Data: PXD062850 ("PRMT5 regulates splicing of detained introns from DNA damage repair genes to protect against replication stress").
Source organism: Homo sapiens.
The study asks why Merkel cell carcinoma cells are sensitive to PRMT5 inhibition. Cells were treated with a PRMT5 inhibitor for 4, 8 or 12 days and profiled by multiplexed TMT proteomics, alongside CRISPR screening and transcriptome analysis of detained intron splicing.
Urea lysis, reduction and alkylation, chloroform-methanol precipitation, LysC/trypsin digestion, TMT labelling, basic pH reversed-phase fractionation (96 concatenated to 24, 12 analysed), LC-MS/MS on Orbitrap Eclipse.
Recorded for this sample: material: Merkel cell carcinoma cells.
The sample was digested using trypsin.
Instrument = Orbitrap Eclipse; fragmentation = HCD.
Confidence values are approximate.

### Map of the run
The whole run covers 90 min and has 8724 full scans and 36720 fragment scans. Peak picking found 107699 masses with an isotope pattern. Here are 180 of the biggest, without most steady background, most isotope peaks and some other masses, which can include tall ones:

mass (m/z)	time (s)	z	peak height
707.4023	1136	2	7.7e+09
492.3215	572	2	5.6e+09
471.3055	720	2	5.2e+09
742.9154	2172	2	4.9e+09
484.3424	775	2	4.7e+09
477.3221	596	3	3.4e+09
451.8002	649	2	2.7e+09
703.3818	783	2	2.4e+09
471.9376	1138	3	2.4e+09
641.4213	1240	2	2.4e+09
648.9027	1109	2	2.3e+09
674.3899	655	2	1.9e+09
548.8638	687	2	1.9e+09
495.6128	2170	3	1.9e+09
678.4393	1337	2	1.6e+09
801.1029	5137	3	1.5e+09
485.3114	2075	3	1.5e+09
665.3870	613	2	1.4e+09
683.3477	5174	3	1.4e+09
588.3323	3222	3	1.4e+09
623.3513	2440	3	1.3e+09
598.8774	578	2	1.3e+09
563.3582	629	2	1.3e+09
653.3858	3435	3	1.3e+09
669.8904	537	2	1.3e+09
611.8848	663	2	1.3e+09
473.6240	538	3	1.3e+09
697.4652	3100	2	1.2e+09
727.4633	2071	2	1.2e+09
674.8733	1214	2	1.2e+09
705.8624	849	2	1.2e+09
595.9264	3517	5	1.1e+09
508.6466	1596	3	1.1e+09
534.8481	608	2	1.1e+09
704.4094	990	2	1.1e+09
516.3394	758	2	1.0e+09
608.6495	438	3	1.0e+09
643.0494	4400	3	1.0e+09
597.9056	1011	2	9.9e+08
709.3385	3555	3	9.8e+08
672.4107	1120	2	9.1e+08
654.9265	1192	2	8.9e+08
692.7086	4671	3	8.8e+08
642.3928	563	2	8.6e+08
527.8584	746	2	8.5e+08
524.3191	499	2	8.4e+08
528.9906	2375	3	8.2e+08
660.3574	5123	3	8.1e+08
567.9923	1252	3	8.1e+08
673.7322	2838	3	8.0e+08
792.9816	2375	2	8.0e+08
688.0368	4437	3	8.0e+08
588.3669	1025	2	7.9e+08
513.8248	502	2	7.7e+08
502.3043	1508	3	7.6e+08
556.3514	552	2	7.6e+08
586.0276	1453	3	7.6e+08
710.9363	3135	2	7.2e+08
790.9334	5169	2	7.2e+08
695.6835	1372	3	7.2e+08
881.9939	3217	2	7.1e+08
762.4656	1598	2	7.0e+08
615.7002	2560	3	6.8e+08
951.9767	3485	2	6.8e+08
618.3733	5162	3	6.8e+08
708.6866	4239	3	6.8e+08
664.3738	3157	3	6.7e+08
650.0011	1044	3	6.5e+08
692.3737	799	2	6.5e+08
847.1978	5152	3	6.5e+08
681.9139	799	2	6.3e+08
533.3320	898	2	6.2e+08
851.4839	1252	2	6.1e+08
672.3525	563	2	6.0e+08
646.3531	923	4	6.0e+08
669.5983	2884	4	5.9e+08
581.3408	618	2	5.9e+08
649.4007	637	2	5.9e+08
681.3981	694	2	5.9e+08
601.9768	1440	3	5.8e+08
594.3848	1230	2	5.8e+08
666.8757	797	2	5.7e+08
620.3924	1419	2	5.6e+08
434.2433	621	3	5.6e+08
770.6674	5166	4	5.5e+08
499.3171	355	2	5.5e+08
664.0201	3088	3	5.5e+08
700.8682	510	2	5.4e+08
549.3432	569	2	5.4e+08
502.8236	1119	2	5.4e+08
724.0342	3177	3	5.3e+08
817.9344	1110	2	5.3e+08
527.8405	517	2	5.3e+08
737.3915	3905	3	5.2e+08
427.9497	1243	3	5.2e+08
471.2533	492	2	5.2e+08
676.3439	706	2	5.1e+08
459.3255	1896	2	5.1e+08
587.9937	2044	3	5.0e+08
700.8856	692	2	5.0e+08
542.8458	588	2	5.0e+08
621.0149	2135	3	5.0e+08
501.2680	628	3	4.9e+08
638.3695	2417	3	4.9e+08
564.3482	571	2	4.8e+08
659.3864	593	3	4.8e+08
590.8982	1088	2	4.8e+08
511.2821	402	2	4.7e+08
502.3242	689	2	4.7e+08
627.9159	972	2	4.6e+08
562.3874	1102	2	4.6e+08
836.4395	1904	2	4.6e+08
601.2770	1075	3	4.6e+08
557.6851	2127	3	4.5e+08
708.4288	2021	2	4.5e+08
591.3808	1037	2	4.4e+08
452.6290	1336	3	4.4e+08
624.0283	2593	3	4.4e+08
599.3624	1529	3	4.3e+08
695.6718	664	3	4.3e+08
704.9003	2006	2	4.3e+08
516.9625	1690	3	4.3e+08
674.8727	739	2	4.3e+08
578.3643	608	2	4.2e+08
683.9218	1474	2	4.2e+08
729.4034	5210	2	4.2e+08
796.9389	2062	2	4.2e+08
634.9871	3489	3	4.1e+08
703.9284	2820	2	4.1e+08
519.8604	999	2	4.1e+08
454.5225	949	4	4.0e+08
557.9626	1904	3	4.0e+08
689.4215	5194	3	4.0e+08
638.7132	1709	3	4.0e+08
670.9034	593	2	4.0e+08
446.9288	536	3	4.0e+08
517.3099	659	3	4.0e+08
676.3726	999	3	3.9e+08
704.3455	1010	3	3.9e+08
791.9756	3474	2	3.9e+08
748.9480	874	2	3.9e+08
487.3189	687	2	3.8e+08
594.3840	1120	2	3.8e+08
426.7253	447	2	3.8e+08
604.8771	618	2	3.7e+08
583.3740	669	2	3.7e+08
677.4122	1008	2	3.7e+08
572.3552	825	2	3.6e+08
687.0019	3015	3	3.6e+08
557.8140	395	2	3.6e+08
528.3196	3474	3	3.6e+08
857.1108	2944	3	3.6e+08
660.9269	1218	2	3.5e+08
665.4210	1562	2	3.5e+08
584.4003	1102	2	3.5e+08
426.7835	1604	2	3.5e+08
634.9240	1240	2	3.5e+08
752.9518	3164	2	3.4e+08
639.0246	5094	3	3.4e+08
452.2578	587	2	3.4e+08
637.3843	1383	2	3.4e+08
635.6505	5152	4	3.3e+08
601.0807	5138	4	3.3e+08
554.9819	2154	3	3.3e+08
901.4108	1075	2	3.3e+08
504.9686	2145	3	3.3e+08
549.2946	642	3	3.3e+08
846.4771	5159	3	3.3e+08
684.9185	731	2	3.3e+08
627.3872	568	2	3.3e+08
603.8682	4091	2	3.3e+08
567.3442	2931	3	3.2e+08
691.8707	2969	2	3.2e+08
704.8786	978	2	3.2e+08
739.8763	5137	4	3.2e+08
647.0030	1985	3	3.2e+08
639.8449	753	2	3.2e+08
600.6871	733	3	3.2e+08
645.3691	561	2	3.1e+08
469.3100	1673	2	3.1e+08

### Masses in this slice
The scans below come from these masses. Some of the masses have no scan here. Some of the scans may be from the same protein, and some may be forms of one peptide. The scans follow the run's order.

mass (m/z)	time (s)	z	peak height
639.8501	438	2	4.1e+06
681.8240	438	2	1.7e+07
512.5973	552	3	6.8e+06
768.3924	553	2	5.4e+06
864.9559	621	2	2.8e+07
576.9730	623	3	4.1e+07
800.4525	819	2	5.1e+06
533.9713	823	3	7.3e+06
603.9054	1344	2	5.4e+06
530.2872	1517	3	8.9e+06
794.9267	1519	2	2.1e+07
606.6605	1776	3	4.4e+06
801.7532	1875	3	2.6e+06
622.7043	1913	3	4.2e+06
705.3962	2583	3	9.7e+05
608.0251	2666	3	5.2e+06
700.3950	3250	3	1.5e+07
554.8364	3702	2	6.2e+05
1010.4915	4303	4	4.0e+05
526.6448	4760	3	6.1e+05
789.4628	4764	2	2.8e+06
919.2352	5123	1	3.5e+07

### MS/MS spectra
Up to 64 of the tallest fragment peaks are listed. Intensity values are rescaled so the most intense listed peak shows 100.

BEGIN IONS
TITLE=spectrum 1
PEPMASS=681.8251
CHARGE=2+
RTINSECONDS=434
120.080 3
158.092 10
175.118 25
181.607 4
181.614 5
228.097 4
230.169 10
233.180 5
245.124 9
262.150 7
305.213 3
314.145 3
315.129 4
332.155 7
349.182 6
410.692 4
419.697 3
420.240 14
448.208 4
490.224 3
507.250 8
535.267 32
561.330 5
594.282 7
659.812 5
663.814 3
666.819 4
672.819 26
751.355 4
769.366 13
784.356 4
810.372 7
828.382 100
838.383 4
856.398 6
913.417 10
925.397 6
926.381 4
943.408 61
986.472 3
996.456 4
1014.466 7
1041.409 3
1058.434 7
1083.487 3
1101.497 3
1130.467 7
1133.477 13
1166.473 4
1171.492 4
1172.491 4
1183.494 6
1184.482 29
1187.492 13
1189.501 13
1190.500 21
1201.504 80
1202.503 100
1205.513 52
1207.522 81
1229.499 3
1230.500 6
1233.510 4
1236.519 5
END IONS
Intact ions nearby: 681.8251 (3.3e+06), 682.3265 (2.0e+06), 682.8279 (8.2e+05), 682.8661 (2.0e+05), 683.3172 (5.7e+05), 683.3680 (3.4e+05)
Fragment assignments: y1 +R (175.118) | y2 +S (262.150) | y3 +S (349.182) | y5 +GT (507.250) | y6 +S (594.282) | y8 +FS (828.382) | y9 +D (943.408) | b1 +[+304.2071]-D (420.240) | b2 +D (535.267) | b4 +FS (769.366) | b5 +S (856.398) | b6 +G (913.417) | b7 +T (1014.466) | b8 +S (1101.497) | y1-NH3 (158.092) | y2-NH3 (245.124) | y3-NH3 (332.155) | y5-NH3 (490.224) | y8-H2O (810.372) | y9-H2O (925.397) | y9-NH3 (926.381) | b4-H2O (751.355) | b5-H2O (838.383) | b7-H2O (996.456) | b8-H2O (1083.487) | a7 (986.472) | precursor-H2O++ (672.819) | immonium F (120.080) | cleaved tag (305.213)
Peptide candidates:
1. [+304.2071]-DDFSSGTSSR [near certain]

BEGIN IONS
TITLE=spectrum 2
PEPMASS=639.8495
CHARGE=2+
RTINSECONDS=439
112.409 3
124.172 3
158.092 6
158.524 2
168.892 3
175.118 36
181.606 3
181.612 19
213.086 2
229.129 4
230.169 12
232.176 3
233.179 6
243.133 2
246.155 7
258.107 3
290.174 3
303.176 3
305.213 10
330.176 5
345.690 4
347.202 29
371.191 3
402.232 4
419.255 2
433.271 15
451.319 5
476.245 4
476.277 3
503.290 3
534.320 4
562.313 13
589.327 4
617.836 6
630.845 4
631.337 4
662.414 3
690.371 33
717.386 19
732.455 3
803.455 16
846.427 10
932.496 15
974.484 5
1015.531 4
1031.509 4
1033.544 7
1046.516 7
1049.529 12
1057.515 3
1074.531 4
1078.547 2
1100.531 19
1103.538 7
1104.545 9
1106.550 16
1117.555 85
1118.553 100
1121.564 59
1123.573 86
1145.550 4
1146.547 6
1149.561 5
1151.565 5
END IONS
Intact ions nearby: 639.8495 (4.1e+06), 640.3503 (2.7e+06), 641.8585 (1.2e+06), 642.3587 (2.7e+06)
Fragment assignments: y1 +R (175.118) | y2 +A (246.155) | y3 +T (347.202) | y4 +E (476.245) | y5 +L (589.327) | y6 +Q (717.386) | y7 +E (846.427) | b1 +[+304.2071]-Q (433.271) | b2 +E (562.313) | b3 +Q (690.371) | b4 +L (803.455) | b5 +E (932.496) | b6 +T (1033.544) | y1-NH3 (158.092) | y2-NH3 (229.129) | y3-NH3 (330.176) | b6-H2O (1015.531) | a2 (534.320) | precursor-H2O++ (630.845) | precursor-NH3++ (631.337) | int(EQL) (371.191) | cleaved tag (305.213)
Peptide candidates:
1. [+304.2071]-QEQLETAR [near certain]

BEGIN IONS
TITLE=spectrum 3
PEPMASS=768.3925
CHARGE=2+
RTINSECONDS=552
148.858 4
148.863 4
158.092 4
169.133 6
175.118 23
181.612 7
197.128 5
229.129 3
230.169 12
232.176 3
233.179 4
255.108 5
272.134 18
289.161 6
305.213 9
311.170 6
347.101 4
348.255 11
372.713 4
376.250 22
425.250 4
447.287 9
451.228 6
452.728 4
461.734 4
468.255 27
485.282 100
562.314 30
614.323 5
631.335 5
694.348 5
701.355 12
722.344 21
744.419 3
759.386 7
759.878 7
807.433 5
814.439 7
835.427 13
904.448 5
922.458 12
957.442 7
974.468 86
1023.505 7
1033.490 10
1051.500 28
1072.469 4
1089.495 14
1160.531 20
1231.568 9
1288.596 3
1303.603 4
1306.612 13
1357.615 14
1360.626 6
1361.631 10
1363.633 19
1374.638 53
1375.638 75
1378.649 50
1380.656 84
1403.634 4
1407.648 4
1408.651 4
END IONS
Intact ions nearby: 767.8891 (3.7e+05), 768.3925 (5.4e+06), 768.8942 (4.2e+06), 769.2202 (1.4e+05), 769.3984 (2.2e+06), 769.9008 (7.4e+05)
Fragment assignments: y1 +R (175.118) | y2 +N (289.161) | y4 +PV (485.282) | y5 +E (614.323) | y6 +S (701.355) | y7 +I (814.439) | y8 +C[+57.0215] (974.468) | y9 +D (1089.495) | y10 +A (1160.531) | b1 +[+304.2071]-A (376.250) | b2 +A (447.287) | b3 +D (562.314) | b4 +C[+57.0215] (722.344) | b5 +I (835.427) | b6 +S (922.458) | b7 +E (1051.500) | y1-NH3 (158.092) | y2-NH3 (272.134) | y4-NH3 (468.255) | y8-NH3 (957.442) | y9-NH3 (1072.469) | b6-H2O (904.448) | b7-H2O (1033.490) | a1 (348.255) | a4 (694.348) | a5 (807.433) | a7 (1023.505) | precursor-H2O++ (759.386) | precursor-NH3++ (759.878) | int(PV-CO) (169.133) | int(PV) (197.128) | int(PVN) (311.170) | int(ADC[+57.0215]) (347.101) | cleaved tag (305.213)
Peptide candidates:
1. [+304.2071]-AADC[+57.0215]ISEPVNR [near certain]

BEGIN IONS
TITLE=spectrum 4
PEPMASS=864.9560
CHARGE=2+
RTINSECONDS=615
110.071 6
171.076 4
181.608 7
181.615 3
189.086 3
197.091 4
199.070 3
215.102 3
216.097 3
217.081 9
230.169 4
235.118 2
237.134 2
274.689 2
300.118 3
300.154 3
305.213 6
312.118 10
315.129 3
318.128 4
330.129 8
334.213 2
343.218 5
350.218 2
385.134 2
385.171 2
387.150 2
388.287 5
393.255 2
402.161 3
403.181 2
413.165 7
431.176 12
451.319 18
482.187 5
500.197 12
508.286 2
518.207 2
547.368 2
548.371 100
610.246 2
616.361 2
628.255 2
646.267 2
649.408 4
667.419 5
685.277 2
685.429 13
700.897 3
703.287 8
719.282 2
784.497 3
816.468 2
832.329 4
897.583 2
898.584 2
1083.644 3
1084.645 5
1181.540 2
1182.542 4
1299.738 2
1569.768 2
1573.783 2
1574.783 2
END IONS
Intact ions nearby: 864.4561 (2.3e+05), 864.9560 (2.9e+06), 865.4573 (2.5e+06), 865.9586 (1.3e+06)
Fragment assignments: y1 +K[+304.2071] (451.319) | y2 +P (548.371) | y3 +H (685.429) | y4 +V (784.497) | y5 +L (897.583) | y7 +GE (1083.644) | b2 +[+42.0106]-AT (215.102) | b3 +D (330.129) | b4 +T (431.176) | b5 +S (518.207) | b6 +Q (646.267) | b7 +G (703.287) | b8 +E (832.329) | b11 +LVH (1181.540) | y3-H2O (667.419) | b2-H2O (197.091) | b3-H2O (312.118) | b4-H2O (413.165) | b5-H2O (500.197) | b6-H2O (628.255) | b7-H2O (685.277) | a4 (403.181) | int(TS-H2O) (171.076) | int(TS) (189.086) | int(TD-H2O) (199.070) | int(SQ) (216.097) | int(TD) (217.081) | int(HP) (235.118) | int(VH) (237.134) | int(TDT-H2O) (300.118) | int(GEL) (300.154) | int(QGE) (315.129) | int(TDT) (318.128) | int(LVH) (350.218) | int(SQGE) (402.161) | immonium H (110.071) | cleaved tag (305.213) | y5 M+1 (898.584)
Peptide candidates:
1. [+42.0106]-ATDTSQGELVHPK[+304.2071] [near certain]

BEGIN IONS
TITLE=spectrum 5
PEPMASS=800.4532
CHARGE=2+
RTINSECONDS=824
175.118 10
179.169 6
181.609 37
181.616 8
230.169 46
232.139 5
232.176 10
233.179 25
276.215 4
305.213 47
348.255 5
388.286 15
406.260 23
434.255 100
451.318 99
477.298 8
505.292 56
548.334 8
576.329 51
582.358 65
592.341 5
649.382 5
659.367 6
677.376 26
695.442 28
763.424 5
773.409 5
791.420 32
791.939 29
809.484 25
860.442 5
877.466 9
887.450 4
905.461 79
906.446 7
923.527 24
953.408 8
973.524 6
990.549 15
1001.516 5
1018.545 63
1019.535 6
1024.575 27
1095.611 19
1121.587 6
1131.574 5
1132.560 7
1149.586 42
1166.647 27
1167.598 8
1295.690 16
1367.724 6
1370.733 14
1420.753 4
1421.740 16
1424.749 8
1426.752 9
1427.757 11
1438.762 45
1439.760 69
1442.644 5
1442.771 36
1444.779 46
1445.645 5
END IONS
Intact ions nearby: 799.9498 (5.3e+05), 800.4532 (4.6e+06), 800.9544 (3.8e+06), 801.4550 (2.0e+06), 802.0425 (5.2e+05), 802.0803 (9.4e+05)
Fragment assignments: y1 +K[+304.2071] (451.318) | y2 +M (582.358) | y3 +L (695.442) | y4 +N (809.484) | y5 +N (923.527) | y6 +T (1024.575) | y7 +A (1095.611) | y8 +A (1166.647) | b1 +[+304.2071]-E (434.255) | b2 +A (505.292) | b3 +A (576.329) | b4 +T (677.376) | b5 +N (791.420) | b6 +N (905.461) | b7 +L (1018.545) | b8 +M (1149.586) | b4-H2O (659.367) | b5-H2O (773.409) | b6-H2O (887.450) | b7-NH3 (1001.516) | b8-H2O (1131.574) | b8-NH3 (1132.560) | a1 (406.260) | a2 (477.298) | a3 (548.334) | a4 (649.382) | a5 (763.424) | a6 (877.466) | a7 (990.549) | a8 (1121.587) | precursor-NH3++ (791.939) | cleaved tag (305.213)
Peptide candidates:
1. [+304.2071]-EAATNNLMK[+304.2071] [near certain]

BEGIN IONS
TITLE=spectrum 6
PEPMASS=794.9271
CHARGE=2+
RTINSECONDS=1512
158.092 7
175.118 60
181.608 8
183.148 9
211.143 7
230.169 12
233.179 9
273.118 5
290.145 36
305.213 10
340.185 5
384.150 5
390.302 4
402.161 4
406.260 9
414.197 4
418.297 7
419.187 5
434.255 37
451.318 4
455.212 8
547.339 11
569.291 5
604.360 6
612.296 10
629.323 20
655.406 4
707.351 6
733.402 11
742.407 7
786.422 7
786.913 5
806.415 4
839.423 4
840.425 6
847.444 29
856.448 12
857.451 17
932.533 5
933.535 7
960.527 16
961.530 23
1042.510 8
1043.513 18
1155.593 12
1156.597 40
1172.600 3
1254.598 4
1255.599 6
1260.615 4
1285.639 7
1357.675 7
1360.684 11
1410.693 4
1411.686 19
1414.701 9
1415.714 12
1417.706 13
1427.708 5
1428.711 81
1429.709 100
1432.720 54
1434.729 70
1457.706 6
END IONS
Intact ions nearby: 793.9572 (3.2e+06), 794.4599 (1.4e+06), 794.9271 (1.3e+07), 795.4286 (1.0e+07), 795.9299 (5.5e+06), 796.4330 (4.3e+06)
Fragment assignments: y1 +R (175.118) | y2 +D (290.145) | y3 +E (419.187) | y5 +PI (629.323) | y6 +L (742.407) | y7 +N (856.448) | y9 +GE (1042.510) | y10 +L (1155.593) | b1 +[+304.2071]-E (434.255) | b2 +L (547.339) | b3 +G (604.360) | b4 +E (733.402) | b5 +N (847.444) | b6 +L (960.527) | y1-NH3 (158.092) | y2-NH3 (273.118) | y3-NH3 (402.161) | y5-NH3 (612.296) | y7-NH3 (839.423) | y10-H2O++ (569.291) | a1 (406.260) | a6 (932.533) | int(PIE) (340.185) | int(LGEN) (414.197) | int(PIED) (455.212) | cleaved tag (305.213)
Peptide candidates:
1. [+304.2071]-ELGENLPIEDR [near certain]

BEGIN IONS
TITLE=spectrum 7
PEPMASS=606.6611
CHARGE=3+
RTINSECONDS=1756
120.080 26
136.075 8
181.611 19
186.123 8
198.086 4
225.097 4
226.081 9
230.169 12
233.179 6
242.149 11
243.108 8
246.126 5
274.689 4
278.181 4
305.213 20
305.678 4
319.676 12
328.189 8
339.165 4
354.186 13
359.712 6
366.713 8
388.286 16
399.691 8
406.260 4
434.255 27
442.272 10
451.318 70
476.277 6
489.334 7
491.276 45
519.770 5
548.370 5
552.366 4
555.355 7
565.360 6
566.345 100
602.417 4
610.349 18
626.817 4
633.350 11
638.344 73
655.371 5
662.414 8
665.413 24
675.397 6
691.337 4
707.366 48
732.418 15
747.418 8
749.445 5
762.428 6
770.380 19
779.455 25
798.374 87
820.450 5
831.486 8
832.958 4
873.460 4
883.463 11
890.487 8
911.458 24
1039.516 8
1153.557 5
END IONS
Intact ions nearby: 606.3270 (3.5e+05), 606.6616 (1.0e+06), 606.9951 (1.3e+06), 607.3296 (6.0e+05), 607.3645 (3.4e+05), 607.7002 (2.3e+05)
Fragment assignments: y1 +K[+304.2071] (451.318) | y2 +D (566.345) | y3 +V (665.413) | y4 +N (779.455) | b1 +[+304.2071]-E (434.255) | b2 +G (491.276) | b3 +F (638.344) | b4 +C[+57.0215] (798.374) | b5 +L (911.458) | b6 +Q (1039.516) | b7 +N (1153.557) | y4-NH3 (762.428) | y5-NH3 (890.487) | a1 (406.260) | a3 (610.349) | a4 (770.380) | a5 (883.463) | int(LQ) (242.149) | int(QN) (243.108) | immonium F (120.080) | cleaved tag (305.213)
Peptide candidates:
1. [+304.2071]-EGFC[+57.0215]LQNVDK[+304.2071] [near certain]

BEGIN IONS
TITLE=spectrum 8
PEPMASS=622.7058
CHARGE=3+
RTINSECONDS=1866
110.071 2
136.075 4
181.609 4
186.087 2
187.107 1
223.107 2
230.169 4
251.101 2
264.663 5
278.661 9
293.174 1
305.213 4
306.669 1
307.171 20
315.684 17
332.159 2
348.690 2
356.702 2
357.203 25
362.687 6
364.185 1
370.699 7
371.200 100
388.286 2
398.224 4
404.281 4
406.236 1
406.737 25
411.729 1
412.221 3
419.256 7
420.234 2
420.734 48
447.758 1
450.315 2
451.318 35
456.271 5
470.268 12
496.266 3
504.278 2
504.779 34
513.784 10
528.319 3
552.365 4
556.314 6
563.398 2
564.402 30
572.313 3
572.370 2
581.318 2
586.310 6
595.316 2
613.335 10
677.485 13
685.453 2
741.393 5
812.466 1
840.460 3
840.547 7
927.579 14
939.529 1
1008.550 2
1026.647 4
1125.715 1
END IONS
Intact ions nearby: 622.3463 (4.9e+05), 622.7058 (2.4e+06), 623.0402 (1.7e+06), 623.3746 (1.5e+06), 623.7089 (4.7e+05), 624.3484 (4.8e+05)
Fragment assignments: y1 +K[+304.2071] (451.318) | y2 +L (564.402) | y3 +L (677.485) | y4 +Y (840.547) | y5 +S (927.579) | y6 +V (1026.647) | y7 +V (1125.715) | b1 +[+304.2071]-N (419.256) | b2 +H (556.314) | b2++ (278.661) | b3 +G (613.335) | b3++ (307.171) | b4 +Q (741.393) | b4++ (371.200) | b5 +V (840.460) | b5++ (420.734) | b6 +V (939.529) | b6++ (470.268) | b7++ +S (513.784) | b8++ +Y (595.316) | b4-NH3++ (362.687) | b5-H2O++ (411.729) | b5-NH3++ (412.221) | b7-H2O (1008.550) | b7-H2O++ (504.779) | b8-H2O++ (586.310) | a2 (528.319) | a5 (812.466) | int(GQ) (186.087) | int(VS) (187.107) | int(SY-CO) (223.107) | int(SY) (251.101) | int(SYL) (364.185) | immonium H (110.071) | immonium Y (136.075) | cleaved tag (305.213)
Peptide candidates:
1. [+304.2071]-NHGQVVSYLLK[+304.2071] [near certain]

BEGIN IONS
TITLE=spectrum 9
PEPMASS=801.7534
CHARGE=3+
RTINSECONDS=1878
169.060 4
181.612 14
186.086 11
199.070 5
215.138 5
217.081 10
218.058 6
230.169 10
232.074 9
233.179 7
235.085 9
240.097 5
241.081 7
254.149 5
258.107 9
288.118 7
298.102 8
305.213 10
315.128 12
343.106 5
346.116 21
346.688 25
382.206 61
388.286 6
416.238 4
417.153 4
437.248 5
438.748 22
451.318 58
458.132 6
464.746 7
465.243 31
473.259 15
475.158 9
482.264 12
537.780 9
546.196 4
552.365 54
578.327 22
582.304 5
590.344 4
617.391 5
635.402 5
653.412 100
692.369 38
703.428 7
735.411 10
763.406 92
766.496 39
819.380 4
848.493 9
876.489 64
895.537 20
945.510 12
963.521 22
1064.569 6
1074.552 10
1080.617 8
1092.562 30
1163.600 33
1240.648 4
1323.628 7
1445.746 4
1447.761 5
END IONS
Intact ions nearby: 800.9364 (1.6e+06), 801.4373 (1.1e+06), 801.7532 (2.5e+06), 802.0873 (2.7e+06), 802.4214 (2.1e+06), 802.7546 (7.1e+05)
Fragment assignments: y1 +K[+304.2071] (451.318) | y2 +T (552.365) | y3 +T (653.412) | y4 +I (766.496) | y5 +E (895.537) | y7 +GQ (1080.617) | y8 +C[+57.0215] (1240.648) | b1 +[+304.2071]-C[+57.0215] (465.243) | b2 +I (578.327) | b3 +N (692.369) | b4 +A (763.406) | b5 +L (876.489) | b6 +S (963.521) | b7 +E (1092.562) | b8 +A (1163.600) | b9 +C[+57.0215] (1323.628) | y3-H2O (635.402) | b6-H2O (945.510) | b7-H2O (1074.552) | a1 (437.248) | a4 (735.411) | a5 (848.493) | a7 (1064.569) | int(NA) (186.086) | int(SE-H2O) (199.070) | int(IT) (215.138) | int(SE) (217.081) | int(C[+57.0215]G) (218.058) | int(AC[+57.0215]) (232.074) | int(QE-H2O) (240.097) | int(QE) (258.107) | int(SEA) (288.118) | int(GQE) (315.128) | int(C[+57.0215]GQ) (346.116) | int(AC[+57.0215]GQ) (417.153) | int(C[+57.0215]GQE) (475.158) | cleaved tag (305.213)
Peptide candidates:
1. [+304.2071]-C[+57.0215]INALSEAC[+57.0215]GQEITTK[+304.2071] [near certain]

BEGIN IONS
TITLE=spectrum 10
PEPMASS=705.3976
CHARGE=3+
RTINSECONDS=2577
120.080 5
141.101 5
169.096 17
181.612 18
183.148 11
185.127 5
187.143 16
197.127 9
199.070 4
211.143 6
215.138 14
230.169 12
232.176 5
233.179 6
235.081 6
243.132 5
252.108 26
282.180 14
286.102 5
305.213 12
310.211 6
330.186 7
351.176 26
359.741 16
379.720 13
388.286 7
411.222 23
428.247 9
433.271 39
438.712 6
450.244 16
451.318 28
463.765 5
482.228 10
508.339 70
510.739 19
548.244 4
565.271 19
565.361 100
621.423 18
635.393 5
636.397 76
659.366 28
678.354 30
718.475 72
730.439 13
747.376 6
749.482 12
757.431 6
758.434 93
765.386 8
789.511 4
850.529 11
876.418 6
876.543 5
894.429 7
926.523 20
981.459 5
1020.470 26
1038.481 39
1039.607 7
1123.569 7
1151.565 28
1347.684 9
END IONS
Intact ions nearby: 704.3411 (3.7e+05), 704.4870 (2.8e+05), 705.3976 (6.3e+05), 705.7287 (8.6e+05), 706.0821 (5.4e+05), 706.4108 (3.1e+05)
Fragment assignments: y1 +K[+304.2071] (451.318) | y2 +G (508.339) | y3 +G (565.361) | y4 +A (636.397) | y5 +I (749.482) | y6 +T (850.529) | b2 +NH (252.108) | b3 +V (351.176) | b4 +V (450.244) | b5 +D (565.271) | b6 +I (678.354) | b7 +S (765.386) | b8 +E (894.429) | b9 +S (981.459) | b10 +G (1038.481) | b11 +L (1151.565) | b2-NH3 (235.081) | b5-NH3 (548.244) | b7-H2O (747.376) | b8-H2O (876.418) | b8-H2O++ (438.712) | b9-H2O++ (482.228) | b10-H2O (1020.470) | b10-H2O++ (510.739) | b13-H2O (1347.684) | a11 (1123.569) | int(IA) (185.127) | int(IT-CO) (187.143) | int(IT-H2O) (197.127) | int(IT) (215.138) | cleaved tag (305.213)
Peptide candidates:
1. NHVVDISESGLITIAGGK[+304.2071] [near certain]

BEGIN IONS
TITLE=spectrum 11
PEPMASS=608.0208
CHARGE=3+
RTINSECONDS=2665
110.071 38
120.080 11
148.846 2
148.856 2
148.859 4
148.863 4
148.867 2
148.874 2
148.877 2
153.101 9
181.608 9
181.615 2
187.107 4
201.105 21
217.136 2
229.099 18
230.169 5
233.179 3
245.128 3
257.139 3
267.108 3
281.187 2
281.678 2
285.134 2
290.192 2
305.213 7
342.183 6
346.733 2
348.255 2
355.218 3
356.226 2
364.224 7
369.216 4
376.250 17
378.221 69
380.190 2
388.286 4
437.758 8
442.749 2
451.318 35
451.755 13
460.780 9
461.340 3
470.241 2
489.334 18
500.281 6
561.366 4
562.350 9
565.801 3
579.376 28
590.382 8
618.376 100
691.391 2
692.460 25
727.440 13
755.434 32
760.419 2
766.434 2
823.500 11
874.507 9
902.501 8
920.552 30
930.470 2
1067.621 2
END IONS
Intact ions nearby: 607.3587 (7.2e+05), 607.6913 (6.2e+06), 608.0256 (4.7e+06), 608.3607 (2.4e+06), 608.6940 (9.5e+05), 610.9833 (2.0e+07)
Fragment assignments: y1 +K[+304.2071] (451.318) | y2 +Q (579.376) | y2++ (290.192) | y3 +L (692.460) | y3++ (346.733) | y4 +M (823.500) | y5 +P (920.552) | y5++ (460.780) | y6 +F (1067.621) | b1 +[+304.2071]-A (376.250) | b2 +L (489.334) | b3 +E (618.376) | b4 +H (755.434) | b4++ (378.221) | b5 +F (902.501) | b5++ (451.755) | b6++ +P (500.281) | b7++ +M (565.801) | y2-H2O (561.366) | y2-NH3 (562.350) | y2-NH3++ (281.678) | b4-H2O++ (369.216) | b5-H2O++ (442.749) | a1 (348.255) | a2 (461.340) | a3 (590.382) | a4 (727.440) | a5 (874.507) | int(PM-CO) (201.105) | int(PM) (229.099) | int(FP) (245.128) | int(HF-CO) (257.139) | int(EH) (267.108) | int(HF) (285.134) | int(PML) (342.183) | int(LEH) (380.190) | int(PMLQ) (470.241) | immonium H (110.071) | immonium F (120.080) | cleaved tag (305.213)
Peptide candidates:
1. [+304.2071]-ALEHFPMLQK[+304.2071] [near certain]

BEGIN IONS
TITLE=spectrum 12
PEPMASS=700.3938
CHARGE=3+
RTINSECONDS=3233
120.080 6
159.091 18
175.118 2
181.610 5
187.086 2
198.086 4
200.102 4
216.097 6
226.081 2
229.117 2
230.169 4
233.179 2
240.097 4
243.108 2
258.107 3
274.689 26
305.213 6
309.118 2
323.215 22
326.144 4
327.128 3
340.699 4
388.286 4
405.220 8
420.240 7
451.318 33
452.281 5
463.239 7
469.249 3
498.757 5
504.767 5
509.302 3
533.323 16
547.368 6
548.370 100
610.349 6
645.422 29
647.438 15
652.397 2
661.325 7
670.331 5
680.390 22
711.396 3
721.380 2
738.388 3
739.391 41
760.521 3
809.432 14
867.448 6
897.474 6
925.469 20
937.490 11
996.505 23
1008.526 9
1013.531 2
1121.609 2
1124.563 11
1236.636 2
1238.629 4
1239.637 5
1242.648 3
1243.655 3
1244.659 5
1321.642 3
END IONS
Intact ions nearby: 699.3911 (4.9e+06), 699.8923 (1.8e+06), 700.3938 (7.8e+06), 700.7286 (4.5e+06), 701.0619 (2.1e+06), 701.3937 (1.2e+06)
Fragment assignments: y1 +K[+304.2071] (451.318) | y2 +P (548.370) | y2++ (274.689) | y3 +V (647.438) | y4 +I (760.521) | b1 +[+304.2071]-F (452.281) | b2 +G (509.302) | b3 +T (610.349) | b4 +E (739.391) | b5 +W (925.469) | b6 +A (996.505) | b7 +Q (1124.563) | b4-H2O (721.380) | b9-H2O (1321.642) | a4 (711.396) | a5 (897.474) | int(NT-H2O) (198.086) | int(AQ) (200.102) | int(NT) (216.097) | int(QN) (243.108) | immonium F (120.080) | immonium W (159.091) | cleaved tag (305.213)
Peptide candidates:
1. [+304.2071]-FGTEWAQNTIVPK[+304.2071] [near certain]
Further peaks fit a co-eluting peptide: [+304.2071]-DLFEQALDGC[+57.0215]PPK[+304.2071]/3 at m/z 700.04, with b2 (533.323) | y3 (645.422) | b3 (680.390) | b4 (809.432) | b5 (937.490) | b6 (1008.526) | b7 (1121.609) | b8 (1236.636)

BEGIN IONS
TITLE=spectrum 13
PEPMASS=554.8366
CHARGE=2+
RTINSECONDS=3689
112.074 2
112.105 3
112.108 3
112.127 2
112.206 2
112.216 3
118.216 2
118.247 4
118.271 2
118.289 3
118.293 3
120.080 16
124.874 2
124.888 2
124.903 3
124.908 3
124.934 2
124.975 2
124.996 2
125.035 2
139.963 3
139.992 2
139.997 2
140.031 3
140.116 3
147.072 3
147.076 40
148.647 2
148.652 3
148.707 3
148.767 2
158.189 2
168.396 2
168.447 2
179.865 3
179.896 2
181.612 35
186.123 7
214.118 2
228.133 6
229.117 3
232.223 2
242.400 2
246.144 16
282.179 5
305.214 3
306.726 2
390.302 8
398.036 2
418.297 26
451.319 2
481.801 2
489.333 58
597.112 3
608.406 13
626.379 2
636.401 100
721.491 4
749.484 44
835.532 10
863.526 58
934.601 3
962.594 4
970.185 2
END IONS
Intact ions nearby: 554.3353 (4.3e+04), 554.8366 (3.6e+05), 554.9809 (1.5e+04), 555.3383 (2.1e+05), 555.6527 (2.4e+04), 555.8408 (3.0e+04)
Fragment assignments: y1 +Q (147.076) | y2 +V (246.144) | b1 +[+304.2071]-L (418.297) | b2 +A (489.333) | b3 +F (636.401) | b4 +L (749.484) | b5 +N (863.526) | b6 +V (962.594) | y2-H2O (228.133) | y2-NH3 (229.117) | a1 (390.302) | a3 (608.406) | a4 (721.491) | a5 (835.532) | a6 (934.601) | int(NV-CO) (186.123) | int(NV) (214.118) | immonium F (120.080) | cleaved tag (305.214)
Peptide candidates:
1. [+304.2071]-LAFLNVQ [near certain]

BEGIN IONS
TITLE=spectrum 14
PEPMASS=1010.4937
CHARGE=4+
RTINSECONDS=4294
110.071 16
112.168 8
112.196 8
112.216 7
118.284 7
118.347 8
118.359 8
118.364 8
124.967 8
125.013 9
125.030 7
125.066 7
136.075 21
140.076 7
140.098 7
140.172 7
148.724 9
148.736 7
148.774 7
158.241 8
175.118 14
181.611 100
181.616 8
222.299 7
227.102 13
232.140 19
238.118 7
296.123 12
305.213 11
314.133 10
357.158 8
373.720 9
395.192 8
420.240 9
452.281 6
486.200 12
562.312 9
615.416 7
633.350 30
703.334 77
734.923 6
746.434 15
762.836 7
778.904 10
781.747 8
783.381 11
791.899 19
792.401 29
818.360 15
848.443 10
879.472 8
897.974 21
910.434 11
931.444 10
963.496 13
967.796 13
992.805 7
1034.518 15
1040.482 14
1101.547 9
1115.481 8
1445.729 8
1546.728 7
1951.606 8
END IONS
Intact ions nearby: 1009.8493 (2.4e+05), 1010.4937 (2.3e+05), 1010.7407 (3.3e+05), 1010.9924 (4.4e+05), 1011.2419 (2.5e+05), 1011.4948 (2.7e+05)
Fragment assignments: y1 +R (175.118) | y2 +G (232.140) | y7 (703.334) | y8 +D (818.360) | y9 +L (931.444) | y11 +GL (1101.547) | b1 +[+304.2071]-D (420.240) | b3 +AA (562.312) | b4 +A (633.350) | b5 +I (746.434) | b7 +C[+57.0215]Q (1034.518) | b12 (1445.729) | b13++ +H (791.899) | b14++ +I (848.443) | b15++ +V (897.974) | b16++ +M (963.496) | b13-NH3++ (783.381) | int(PE) (227.102) | int(SPE-H2O) (296.123) | int(SPE) (314.133) | immonium H (110.071) | immonium Y (136.075) | cleaved tag (305.213) | b13++ M+1 (792.401)
Peptide candidates:
1. [+304.2071]-DAAAIC[+57.0215]QPSAGVHIVMPGYYSPESMGLLDPATSDGR with an M+1 precursor [very likely]

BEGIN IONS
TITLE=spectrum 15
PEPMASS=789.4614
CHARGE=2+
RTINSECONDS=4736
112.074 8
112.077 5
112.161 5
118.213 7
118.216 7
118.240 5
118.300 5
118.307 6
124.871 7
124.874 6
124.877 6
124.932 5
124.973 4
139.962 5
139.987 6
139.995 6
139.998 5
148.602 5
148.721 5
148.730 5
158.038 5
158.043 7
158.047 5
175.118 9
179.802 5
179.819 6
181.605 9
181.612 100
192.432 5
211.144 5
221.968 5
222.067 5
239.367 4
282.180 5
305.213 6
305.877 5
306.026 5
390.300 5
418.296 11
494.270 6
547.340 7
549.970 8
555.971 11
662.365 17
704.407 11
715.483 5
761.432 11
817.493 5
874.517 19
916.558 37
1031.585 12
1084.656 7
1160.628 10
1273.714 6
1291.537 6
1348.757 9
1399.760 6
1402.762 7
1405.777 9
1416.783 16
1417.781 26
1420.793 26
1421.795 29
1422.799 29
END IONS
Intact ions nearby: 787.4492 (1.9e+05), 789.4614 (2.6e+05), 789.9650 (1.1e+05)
Fragment assignments: y1 +R (175.118) | y4 +AFT (494.270) | y6 +PL (704.407) | y7 +L (817.493) | y8 +V (916.558) | y9 +D (1031.585) | y10 +E (1160.628) | b1 +[+304.2071]-L (418.296) | b2 +E (547.340) | b3 +D (662.365) | b4 +V (761.432) | b5 +L (874.517) | b7 +PL (1084.656) | a1 (390.300) | int(PLA) (282.180) | cleaved tag (305.213)
Peptide candidates:
1. [+304.2071]-LEDVLPLAFTR [near certain]

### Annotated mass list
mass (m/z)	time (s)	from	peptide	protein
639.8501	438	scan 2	[+304.2071]-QEQLETAR	GPD2
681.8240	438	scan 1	[+304.2071]-DDFSSGTSSR	GPD2
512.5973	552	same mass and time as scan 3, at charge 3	[+304.2071]-AADC[+57.0215]ISEPVNR	GPD2
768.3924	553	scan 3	[+304.2071]-AADC[+57.0215]ISEPVNR	GPD2
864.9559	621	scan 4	[+42.0106]-ATDTSQGELVHPK[+304.2071]	HP1BP3
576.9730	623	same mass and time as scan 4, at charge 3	[+42.0106]-ATDTSQGELVHPK[+304.2071]	HP1BP3
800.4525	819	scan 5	[+304.2071]-EAATNNLMK[+304.2071]	PPP2R1B
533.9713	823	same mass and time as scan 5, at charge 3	[+304.2071]-EAATNNLMK[+304.2071]	PPP2R1B
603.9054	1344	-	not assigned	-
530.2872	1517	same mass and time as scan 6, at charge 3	[+304.2071]-ELGENLPIEDR	PPP2R1B
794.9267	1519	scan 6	[+304.2071]-ELGENLPIEDR	PPP2R1B
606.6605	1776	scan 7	[+304.2071]-EGFC[+57.0215]LQNVDK[+304.2071]	RPS6KA5
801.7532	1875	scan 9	[+304.2071]-C[+57.0215]INALSEAC[+57.0215]GQEITTK[+304.2071]	PPP2R1B
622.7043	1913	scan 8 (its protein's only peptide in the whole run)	[+304.2071]-NHGQVVSYLLK[+304.2071]	ANKRD40 (rests on one peptide)
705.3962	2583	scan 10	NHVVDISESGLITIAGGK[+304.2071]	GPD2
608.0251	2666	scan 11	[+304.2071]-ALEHFPMLQK[+304.2071]	GPD2
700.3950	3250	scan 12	[+304.2071]-FGTEWAQNTIVPK[+304.2071]	PPP2R1B
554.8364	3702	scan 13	[+304.2071]-LAFLNVQ	GPD2
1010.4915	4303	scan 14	[+304.2071]-DAAAIC[+57.0215]QPSAGVHIVMPGYYSPESMGLLDPATSDGR with an M+1 precursor	GPD2
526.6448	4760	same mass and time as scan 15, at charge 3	[+304.2071]-LEDVLPLAFTR	HP1BP3
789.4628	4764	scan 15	[+304.2071]-LEDVLPLAFTR	HP1BP3
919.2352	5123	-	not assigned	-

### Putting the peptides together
- Scans 1, 2, 3, 10, 11, 13 and 14: 7 peptides of Glycerol-3-phosphate dehydrogenase, mitochondrial (GPD2, P43304). These scans cover residues 42-52, 101-110, 200-209, 304-339, 419-436, 558-564 and 589-596 of its 727 residues.
- Scans 4 and 15: 2 peptides of Heterochromatin protein 1-binding protein 3 (HP1BP3, Q5SSJ5). These scans cover residues 2-14 and 259-269 of its 553 residues.
- Scans 5, 6, 9 and 12: 4 peptides of Serine/threonine-protein phosphatase 2A 65 kDa regulatory subunit A beta isoform (PPP2R1B, P30154). These scans cover residues 320-330, 472-480, 485-497 and 516-531 of its 601 residues.